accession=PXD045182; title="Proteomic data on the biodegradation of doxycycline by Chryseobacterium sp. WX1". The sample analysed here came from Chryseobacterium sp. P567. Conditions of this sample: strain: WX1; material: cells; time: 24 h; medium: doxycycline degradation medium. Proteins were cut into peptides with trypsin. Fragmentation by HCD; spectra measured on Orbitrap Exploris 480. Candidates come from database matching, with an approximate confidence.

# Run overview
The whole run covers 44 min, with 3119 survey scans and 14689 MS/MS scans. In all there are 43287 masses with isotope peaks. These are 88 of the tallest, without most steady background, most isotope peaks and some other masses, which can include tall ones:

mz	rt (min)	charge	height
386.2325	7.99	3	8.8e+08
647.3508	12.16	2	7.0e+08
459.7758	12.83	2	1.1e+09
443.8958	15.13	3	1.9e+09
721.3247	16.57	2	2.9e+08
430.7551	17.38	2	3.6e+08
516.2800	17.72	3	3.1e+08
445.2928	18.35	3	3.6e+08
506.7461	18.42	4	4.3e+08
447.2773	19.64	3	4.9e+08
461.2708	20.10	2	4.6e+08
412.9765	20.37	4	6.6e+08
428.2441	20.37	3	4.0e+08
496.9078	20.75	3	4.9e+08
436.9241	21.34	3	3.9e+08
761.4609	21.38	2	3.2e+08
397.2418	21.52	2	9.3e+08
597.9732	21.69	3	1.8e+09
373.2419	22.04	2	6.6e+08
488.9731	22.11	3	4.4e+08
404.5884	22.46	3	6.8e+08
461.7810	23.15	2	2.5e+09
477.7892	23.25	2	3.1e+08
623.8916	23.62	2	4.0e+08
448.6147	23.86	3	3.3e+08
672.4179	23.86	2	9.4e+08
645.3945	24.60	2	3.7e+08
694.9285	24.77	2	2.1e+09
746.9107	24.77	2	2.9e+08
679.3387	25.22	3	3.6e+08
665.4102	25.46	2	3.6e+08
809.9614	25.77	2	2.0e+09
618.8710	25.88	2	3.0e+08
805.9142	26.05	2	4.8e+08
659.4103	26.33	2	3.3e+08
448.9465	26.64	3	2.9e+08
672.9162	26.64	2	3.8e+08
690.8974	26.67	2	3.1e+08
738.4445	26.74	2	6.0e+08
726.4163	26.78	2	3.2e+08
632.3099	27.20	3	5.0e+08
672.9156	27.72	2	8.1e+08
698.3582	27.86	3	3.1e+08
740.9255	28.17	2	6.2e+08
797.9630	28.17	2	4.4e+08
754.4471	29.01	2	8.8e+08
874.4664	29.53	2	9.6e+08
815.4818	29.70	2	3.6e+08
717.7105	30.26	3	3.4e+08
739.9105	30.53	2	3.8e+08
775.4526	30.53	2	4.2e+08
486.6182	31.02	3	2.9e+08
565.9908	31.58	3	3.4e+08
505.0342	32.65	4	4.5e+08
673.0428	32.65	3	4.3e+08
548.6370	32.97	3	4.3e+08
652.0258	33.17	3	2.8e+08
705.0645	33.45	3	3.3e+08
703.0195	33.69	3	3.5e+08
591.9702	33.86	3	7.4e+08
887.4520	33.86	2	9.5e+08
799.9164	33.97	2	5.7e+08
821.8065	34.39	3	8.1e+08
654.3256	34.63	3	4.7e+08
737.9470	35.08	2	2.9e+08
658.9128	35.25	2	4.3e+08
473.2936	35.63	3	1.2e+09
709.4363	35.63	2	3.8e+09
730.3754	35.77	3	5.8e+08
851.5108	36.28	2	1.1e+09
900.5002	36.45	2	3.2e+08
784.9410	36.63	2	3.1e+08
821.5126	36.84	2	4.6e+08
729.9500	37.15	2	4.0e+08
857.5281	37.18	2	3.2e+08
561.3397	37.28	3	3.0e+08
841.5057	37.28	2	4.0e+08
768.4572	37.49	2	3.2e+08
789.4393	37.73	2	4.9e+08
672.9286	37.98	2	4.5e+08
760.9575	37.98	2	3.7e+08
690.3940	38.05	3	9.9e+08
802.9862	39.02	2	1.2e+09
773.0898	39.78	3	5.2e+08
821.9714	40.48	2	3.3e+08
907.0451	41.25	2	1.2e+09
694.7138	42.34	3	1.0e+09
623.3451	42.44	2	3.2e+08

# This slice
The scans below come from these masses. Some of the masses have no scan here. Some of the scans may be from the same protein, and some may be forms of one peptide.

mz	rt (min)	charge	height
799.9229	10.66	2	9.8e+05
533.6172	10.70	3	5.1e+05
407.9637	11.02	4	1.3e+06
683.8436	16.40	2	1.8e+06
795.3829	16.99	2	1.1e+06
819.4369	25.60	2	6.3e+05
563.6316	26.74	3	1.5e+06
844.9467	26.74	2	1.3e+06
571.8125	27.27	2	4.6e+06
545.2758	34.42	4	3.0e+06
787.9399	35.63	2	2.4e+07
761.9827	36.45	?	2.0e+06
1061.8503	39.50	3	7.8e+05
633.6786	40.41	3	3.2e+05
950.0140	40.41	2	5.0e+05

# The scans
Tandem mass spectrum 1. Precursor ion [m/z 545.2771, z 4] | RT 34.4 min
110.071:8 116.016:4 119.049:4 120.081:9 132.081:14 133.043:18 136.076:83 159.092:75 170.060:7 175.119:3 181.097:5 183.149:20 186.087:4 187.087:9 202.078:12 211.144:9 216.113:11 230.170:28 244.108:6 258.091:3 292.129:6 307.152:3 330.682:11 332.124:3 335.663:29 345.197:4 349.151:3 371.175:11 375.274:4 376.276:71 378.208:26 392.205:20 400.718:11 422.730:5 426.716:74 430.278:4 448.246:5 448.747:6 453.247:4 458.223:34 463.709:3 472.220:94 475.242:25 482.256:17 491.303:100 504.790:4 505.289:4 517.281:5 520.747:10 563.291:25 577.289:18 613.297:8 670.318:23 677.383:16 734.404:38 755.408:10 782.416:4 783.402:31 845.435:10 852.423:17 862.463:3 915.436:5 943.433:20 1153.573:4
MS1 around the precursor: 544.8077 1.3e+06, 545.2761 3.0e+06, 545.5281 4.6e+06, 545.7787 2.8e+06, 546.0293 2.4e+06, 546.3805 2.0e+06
Ions assigned:
376.276,y1
491.303,y2
677.383,y3
734.404,y4
862.463,y5
345.197,b1
482.256,b2
613.297,b3
307.152,b3(2+)
670.318,b4
335.663,b4(2+)
783.402,b5
392.205,b5(2+)
943.433,b6
472.220,b6(2+)
520.747,b7(2+)
1153.573,b8
577.289,b8(2+)
330.682,y3-NH3(2+)
845.435,y5-NH3
422.730,y5-H2O(2+)
755.408,a5
915.436,a6
183.149,PL-CO internal
186.087,QG internal
211.144,PL internal
216.113,GW-CO internal
244.108,GW internal
258.091,C(+57.02)P internal
292.129,YQ internal
349.151,YQG internal
371.175,IC(+57.02)P internal
110.071,imm(H)
133.043,imm(C(cam))
136.076,imm(Y)
159.092,imm(W)
230.170,intact tag
Proposed peptides: {"(+229.16)-DHMGIC(+57.02)PLYQGWDK(+229.16)": "very high"}
From: asparagine synthase (glutamine-hydrolyzing) (EG352_20065, A0AAD0YZP2, Chryseobacterium indologenes)

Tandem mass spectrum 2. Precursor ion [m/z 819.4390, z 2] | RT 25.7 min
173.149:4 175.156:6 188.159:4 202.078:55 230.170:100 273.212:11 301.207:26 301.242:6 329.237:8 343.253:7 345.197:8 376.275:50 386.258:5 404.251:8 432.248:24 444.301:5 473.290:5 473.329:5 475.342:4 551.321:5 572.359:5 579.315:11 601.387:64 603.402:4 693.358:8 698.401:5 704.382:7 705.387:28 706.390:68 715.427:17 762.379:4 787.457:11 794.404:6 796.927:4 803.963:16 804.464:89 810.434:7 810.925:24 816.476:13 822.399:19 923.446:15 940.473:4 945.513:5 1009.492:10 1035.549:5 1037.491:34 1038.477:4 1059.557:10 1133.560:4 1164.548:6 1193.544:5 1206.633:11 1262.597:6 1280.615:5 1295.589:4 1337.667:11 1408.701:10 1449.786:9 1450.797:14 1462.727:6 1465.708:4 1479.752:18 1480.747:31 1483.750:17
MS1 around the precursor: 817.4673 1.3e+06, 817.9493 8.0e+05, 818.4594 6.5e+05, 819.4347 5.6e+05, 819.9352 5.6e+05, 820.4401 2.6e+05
Ions assigned:
376.275,y1
601.387,y3
715.427,y4
816.476,y5
945.513,y6
1059.557,y7
1206.633,y8
1337.667,y9
301.207,b1
432.248,b2
579.315,b3
693.358,b4
822.399,b5
923.446,b6
1037.491,b7
1262.597,b9
698.401,y4-NH3
273.212,a1
404.251,a2
551.321,a3
794.404,a5
1009.492,a7
810.434,precursor-H2O(2+)
810.925,precursor-NH3(2+)
230.170,intact tag
Proposed peptides: {"(+229.16)-AMFNETNPQK(+229.16)": "very high"}
From: Transketolase (EU348_10100, A0A411DMD5, Chryseobacterium indologenes)

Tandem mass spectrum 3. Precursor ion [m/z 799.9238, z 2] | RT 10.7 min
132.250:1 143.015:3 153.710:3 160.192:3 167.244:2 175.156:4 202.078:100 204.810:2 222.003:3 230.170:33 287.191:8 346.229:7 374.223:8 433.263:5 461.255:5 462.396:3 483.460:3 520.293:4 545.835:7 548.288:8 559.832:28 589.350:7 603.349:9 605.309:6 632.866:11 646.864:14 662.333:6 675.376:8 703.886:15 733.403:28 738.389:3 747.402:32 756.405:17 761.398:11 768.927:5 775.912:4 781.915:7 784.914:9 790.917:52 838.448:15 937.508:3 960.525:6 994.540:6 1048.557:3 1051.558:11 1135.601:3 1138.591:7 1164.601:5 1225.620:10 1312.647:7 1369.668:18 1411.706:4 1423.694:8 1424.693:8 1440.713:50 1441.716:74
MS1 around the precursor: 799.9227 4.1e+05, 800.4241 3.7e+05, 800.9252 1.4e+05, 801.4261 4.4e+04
Ions assigned:
838.448,y7
937.508,y8
994.540,y9
1051.558,y10
1138.591,y11
1225.620,y12
1312.647,y13
287.191,b1
374.223,b2
461.255,b3
548.288,b4
605.309,b5
662.333,b6
761.398,b7
559.832,b8(2+)
603.349,b9(2+)
646.864,b10(2+)
675.376,b11(2+)
703.886,b12(2+)
747.402,b13(2+)
738.389,b13-H2O(2+)
346.229,a2
433.263,a3
520.293,a4
733.403,a7
790.917,precursor-H2O(2+)
589.350,K(+229.16)SSG internal
230.170,intact tag
Proposed peptides: {"(+229.16)-GSSSGGVK(+229.16)SSGGSS": "very high"}
From: Keratin, type II cytoskeletal 1 (KRT1, P04264, Homo sapiens) (or a close relative), a common contaminant

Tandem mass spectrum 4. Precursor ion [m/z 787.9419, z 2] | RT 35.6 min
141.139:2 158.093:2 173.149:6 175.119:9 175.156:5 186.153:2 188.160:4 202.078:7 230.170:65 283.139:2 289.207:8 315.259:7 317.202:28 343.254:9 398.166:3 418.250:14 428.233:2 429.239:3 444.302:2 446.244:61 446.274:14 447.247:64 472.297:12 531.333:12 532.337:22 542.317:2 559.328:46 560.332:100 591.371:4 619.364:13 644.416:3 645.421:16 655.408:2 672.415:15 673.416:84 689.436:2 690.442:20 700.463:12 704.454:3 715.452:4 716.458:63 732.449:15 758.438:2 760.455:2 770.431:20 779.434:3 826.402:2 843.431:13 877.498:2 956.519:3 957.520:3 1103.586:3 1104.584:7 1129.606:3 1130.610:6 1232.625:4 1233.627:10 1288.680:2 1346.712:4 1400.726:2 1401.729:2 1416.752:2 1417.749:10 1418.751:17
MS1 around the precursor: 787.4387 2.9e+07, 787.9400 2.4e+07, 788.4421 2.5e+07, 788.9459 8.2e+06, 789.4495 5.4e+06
Ions assigned:
175.119,y1
446.274,y4
843.431,y8
956.519,y9
1103.586,y10
1232.625,y11
343.254,b1
472.297,b2
619.364,b3
732.449,b4
1129.606,b8
158.093,y1-NH3
826.402,y8-NH3
315.259,a1
444.302,a2
591.371,a3
704.454,a4
779.434,precursor-NH3(2+)
230.170,intact tag
957.520,y9 isotope
Proposed peptides: {"(+229.16)-IEFLPGQDTGIR": "low", "(+229.16)-IEFIPGQDTGIR": "very low"}
From: LPS-assembly protein LptD (EU348_12510, A0A411DNL7, Chryseobacterium indologenes)

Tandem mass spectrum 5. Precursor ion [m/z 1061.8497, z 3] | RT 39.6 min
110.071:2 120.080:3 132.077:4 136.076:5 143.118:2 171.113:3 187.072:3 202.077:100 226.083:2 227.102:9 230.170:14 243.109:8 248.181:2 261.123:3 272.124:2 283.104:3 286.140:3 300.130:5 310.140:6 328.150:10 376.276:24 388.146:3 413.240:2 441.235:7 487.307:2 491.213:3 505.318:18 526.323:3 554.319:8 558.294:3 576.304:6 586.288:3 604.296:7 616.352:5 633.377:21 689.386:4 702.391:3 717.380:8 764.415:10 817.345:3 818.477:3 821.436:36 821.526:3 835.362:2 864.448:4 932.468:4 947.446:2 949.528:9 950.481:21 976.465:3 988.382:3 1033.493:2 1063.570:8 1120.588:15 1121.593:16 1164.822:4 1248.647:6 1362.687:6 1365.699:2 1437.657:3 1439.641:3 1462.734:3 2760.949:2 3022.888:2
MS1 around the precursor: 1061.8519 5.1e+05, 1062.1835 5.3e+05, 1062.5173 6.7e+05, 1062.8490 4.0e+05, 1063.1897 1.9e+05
Ions assigned:
376.276,y1
505.318,y2
633.377,y3
764.415,y4
821.436,y5
950.481,y6
1063.570,y7
1120.588,y8
1248.647,y9
1362.687,y10
261.123,b2
491.213,b4
604.296,b5
717.380,b6
864.448,b7
1437.657,b13
487.307,y2-H2O
616.352,y3-NH3
932.468,y6-H2O
586.288,b5-H2O
576.304,a5
689.386,a6
143.118,IG-CO internal
171.113,IG internal
187.072,GE internal
227.102,PE internal
243.109,NQ internal
272.124,GDV internal
286.140,IGD internal
300.130,NQG internal
310.140,PET-H2O internal
328.150,PET internal
388.146,DTGN internal
441.235,PETL internal
554.319,PETLI internal
120.080,imm(F)
136.076,imm(Y)
230.170,intact tag
1121.593,y8 isotope
Proposed peptides: {"YPETLIFGEDTGNIGDVNQGLEGMQEK(+229.16)": "very high"}
From: Transketolase (EU348_10100, A0A411DMD5, Chryseobacterium indologenes)

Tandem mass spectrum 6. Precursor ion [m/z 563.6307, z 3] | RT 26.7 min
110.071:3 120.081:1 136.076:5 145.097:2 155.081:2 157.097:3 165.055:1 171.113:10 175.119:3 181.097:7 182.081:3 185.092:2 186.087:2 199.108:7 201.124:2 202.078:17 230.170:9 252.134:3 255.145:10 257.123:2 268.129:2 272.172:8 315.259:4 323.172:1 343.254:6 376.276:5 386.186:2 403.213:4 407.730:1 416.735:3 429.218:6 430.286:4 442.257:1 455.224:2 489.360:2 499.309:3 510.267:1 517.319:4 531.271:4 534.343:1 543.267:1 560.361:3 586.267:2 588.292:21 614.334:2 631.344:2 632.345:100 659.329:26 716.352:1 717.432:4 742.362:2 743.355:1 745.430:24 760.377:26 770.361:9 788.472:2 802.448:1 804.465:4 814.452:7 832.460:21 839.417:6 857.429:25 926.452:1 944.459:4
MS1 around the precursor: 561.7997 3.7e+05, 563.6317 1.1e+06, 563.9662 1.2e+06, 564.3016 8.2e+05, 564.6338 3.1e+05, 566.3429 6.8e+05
Ions assigned:
175.119,y1
272.172,y2
403.213,y3
531.271,y4
588.292,y5
659.329,y6
760.377,y7
857.429,y8
429.218,y8(2+)
944.459,y9
343.254,b1
430.286,b2
517.319,b3
632.345,b4
745.430,b5
832.460,b6
255.145,y2-NH3
386.186,y3-NH3
742.362,y7-H2O
743.355,y7-NH3
839.417,y8-H2O
926.452,y9-H2O
499.309,b3-H2O
614.334,b4-H2O
814.452,b6-H2O
315.259,a1
717.432,a5
804.465,a6
157.097,SP-CO internal
171.113,PT-CO internal
181.097,PT-H2O internal
185.092,SP internal
186.087,GQ internal
199.108,PT internal
201.124,IS internal
257.123,AGQ internal
455.224,PTAGQ internal
586.267,PTAGQM internal
230.170,intact tag
Proposed peptides: {"(+229.16)-ISSDISPTAGQMPR": "very high"}
From: Transketolase (EU348_10100, A0A411DMD5, Chryseobacterium indologenes)

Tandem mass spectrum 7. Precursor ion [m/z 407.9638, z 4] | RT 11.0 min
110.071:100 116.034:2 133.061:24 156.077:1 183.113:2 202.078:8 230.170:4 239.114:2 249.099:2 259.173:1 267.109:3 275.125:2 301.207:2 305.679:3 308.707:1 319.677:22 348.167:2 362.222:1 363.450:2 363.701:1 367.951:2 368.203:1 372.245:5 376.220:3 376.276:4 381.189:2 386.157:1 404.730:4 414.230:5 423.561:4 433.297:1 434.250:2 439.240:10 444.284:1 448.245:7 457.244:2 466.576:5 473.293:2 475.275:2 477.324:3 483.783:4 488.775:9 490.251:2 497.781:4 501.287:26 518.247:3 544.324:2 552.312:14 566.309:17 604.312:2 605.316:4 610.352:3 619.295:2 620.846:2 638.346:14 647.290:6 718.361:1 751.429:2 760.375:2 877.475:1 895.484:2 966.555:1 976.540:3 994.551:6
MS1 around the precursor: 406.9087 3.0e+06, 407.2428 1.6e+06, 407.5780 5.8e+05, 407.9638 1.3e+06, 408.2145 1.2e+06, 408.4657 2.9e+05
Ions assigned:
133.061,y1
301.207,b1
372.245,b2
501.287,b3
638.346,b4
319.677,b4(2+)
751.429,b5
376.220,b5(2+)
404.730,b6(2+)
895.484,b7
448.245,b7(2+)
994.551,b8
497.781,b8(2+)
566.309,b9(2+)
423.561,b10(3+)
466.576,b11(3+)
116.034,y1-NH3
877.475,b7-H2O
439.240,b7-H2O(2+)
976.540,b8-H2O
488.775,b8-H2O(2+)
473.293,a3
610.352,a4
966.555,a8
239.114,EH-CO internal
249.099,EH-H2O internal
267.109,EH internal
275.125,HH internal
381.189,GSVH internal
110.071,imm(H)
230.170,intact tag
Proposed peptides: {"(+229.16)-AAEHIGSVHHEVN": "very high"}
From: asparagine synthase (glutamine-hydrolyzing) (EG352_20065, A0AAD0YZP2, Chryseobacterium indologenes)

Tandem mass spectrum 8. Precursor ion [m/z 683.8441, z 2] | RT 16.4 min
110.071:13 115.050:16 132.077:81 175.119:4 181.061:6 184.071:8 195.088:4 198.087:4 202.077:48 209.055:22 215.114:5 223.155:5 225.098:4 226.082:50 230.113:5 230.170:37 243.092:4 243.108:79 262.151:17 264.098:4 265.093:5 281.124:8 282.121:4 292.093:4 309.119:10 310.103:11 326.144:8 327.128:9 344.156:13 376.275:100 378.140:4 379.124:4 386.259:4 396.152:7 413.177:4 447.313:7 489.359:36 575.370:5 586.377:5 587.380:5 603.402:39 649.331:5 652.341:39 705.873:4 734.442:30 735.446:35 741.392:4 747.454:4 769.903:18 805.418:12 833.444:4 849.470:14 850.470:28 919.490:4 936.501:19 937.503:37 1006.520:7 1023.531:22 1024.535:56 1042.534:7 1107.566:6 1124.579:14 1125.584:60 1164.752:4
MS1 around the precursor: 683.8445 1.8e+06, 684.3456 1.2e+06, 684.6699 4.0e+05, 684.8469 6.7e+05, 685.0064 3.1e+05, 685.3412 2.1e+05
Ions assigned:
376.275,y1
489.359,y2
603.402,y3
734.442,y4
849.470,y5
936.501,y6
1023.531,y7
1124.579,y8
243.108,b2
344.156,b3
586.377,y3-NH3
225.098,b2-H2O
226.082,b2-NH3
326.144,b3-H2O
327.128,b3-NH3
413.177,b4-H2O
215.114,a2
230.113,QT internal
230.170,intact tag
Proposed peptides: {"NQTSSDMNIK(+229.16)": "very high"}
From: Uncharacterized protein (EU348_20175, A0A411DSN5, Chryseobacterium indologenes)

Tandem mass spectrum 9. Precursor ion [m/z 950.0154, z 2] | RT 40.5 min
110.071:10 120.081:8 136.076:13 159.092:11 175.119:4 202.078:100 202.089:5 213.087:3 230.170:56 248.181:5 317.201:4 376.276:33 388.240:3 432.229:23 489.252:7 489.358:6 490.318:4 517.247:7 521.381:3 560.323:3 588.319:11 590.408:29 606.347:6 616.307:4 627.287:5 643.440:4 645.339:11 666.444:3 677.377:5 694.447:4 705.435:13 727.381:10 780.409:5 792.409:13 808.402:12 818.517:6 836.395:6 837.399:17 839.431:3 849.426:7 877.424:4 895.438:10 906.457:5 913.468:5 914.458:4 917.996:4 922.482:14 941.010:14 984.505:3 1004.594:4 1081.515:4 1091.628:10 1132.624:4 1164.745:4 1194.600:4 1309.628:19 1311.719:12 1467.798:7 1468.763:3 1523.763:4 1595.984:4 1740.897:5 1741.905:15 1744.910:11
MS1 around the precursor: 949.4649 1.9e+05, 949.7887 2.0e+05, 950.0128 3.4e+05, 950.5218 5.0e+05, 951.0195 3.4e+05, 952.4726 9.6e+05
Ions assigned:
376.276,y1
489.358,y2
590.408,y3
705.435,y4
818.517,y5
1004.594,y6
1091.628,y7
1311.719,y9
1467.798,y11
317.201,b1
432.229,b2
489.252,b3
588.319,b4
645.339,b5
808.402,b6
895.438,b7
1081.515,b8
1194.600,b9
1309.628,b10
1523.763,b12
877.424,b7-H2O
560.323,a4
780.409,a6
941.010,precursor-H2O(2+)
136.076,imm(Y)
159.092,imm(W)
230.170,intact tag
Proposed peptides: {"(+229.16)-SDGVGYSWIDTLK(+229.16)": "very high"}
From: asparagine synthase (glutamine-hydrolyzing) (EG352_20065, A0AAD0YZP2, Chryseobacterium indologenes)

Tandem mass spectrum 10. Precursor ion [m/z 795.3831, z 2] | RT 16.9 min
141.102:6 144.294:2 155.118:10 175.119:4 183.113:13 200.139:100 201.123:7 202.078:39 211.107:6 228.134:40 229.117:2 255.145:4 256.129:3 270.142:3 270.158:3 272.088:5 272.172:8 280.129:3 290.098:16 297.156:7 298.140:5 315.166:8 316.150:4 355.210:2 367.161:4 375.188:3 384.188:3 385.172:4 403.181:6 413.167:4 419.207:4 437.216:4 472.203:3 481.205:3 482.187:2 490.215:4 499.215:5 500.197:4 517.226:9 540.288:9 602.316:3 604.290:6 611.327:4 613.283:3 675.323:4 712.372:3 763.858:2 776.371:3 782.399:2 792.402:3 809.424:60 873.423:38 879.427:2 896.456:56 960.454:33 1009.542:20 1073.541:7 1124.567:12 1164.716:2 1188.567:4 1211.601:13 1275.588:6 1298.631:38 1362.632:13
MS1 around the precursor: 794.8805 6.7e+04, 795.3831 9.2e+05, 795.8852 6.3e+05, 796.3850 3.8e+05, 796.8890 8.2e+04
Ions assigned:
175.119,y1
272.172,y2
419.207,y3
604.290,y5
675.323,y6
776.371,y7
873.423,y8
437.216,y8(2+)
960.454,y9
1073.541,y10
1188.567,y11
1275.588,y12
1362.632,y13
228.134,b2
315.166,b3
517.226,b5
255.145,y2-NH3
355.210,y3-CH4SO
540.288,y5-CH4SO
611.327,y6-CH4SO
712.372,y7-CH4SO
809.424,y8-CH4SO
896.456,y9-CH4SO
1009.542,y10-CH4SO
1124.567,y11-CH4SO
1211.601,y12-CH4SO
1298.631,y13-CH4SO
211.107,b2-NH3
297.156,b3-H2O
298.140,b3-NH3
384.188,b4-H2O
385.172,b4-NH3
499.215,b5-H2O
500.197,b5-NH3
613.283,b6-NH3
200.139,a2
183.113,IS-H2O internal
201.123,IS internal
229.117,DI internal
270.142,PTA internal
272.088,SSD-H2O internal
290.098,SSD internal
316.150,SDI internal
403.181,ISSD internal
Proposed peptides: {"NISSDISPTAGQM(+15.99)PR": "very high"}
From: Transketolase (EU348_10100, A0A411DMD5, Chryseobacterium indologenes)

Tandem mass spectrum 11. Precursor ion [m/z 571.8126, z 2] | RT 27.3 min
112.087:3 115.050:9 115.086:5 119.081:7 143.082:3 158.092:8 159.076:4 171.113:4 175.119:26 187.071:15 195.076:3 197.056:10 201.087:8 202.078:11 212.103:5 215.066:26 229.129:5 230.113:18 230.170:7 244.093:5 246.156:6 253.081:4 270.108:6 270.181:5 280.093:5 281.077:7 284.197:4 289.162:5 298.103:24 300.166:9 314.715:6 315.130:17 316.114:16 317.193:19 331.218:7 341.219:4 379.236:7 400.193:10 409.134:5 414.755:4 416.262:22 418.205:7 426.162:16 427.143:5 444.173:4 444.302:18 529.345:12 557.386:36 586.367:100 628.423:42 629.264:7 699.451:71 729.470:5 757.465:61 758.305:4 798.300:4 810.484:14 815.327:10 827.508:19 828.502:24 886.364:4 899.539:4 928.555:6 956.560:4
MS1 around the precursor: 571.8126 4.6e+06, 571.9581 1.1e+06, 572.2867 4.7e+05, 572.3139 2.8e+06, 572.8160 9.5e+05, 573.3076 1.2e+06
Ions assigned: none
Proposed peptides: no peptide assigned

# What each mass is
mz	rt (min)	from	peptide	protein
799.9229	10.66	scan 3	(+229.16)-GSSSGGVK(+229.16)SSGGSS	KRT1 of Homo sapiens (or a close relative), a contaminant
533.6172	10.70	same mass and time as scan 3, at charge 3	(+229.16)-GSSSGGVK(+229.16)SSGGSS	KRT1 of Homo sapiens (or a close relative), a contaminant
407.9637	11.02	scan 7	(+229.16)-AAEHIGSVHHEVN	asparagine synthase (glutamine-hydrolyzing) (A0AAD0YZP2)
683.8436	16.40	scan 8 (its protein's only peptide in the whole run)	NQTSSDMNIK(+229.16)	Uncharacterized protein (A0A411DSN5) (rests on one peptide)
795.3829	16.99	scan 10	NISSDISPTAGQM(+15.99)PR	Transketolase (A0A411DMD5)
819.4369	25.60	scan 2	(+229.16)-AMFNETNPQK(+229.16)	Transketolase (A0A411DMD5)
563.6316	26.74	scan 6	(+229.16)-ISSDISPTAGQMPR	Transketolase (A0A411DMD5)
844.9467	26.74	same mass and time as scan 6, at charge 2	(+229.16)-ISSDISPTAGQMPR	Transketolase (A0A411DMD5)
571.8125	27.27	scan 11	no label	-
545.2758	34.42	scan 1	(+229.16)-DHMGIC(+57.02)PLYQGWDK(+229.16)	asparagine synthase (glutamine-hydrolyzing) (A0AAD0YZP2)
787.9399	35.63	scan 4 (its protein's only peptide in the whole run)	(+229.16)-IEFLPGQDTGIR (I or L uncertain)	LPS-assembly protein LptD (A0A411DNL7) (rests on one peptide)
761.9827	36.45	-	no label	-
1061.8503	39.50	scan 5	YPETLIFGEDTGNIGDVNQGLEGMQEK(+229.16)	Transketolase (A0A411DMD5)
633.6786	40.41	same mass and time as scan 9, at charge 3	(+229.16)-SDGVGYSWIDTLK(+229.16)	asparagine synthase (glutamine-hydrolyzing) (A0AAD0YZP2)
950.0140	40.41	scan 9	(+229.16)-SDGVGYSWIDTLK(+229.16)	asparagine synthase (glutamine-hydrolyzing) (A0AAD0YZP2)

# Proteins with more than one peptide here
- Scans 1, 7 and 9: 3 peptides of asparagine synthase (glutamine-hydrolyzing) (EG352_20065, A0AAD0YZP2, Chryseobacterium indologenes). These scans cover residues 138-151, 287-299 and 456-468 of its 555 residues.
- Scans 2, 5, 6 and 10: 4 peptides of Transketolase (EU348_10100, A0A411DMD5, Chryseobacterium indologenes). These scans cover residues 137-151, 493-519 and 796-805 of its 810 residues.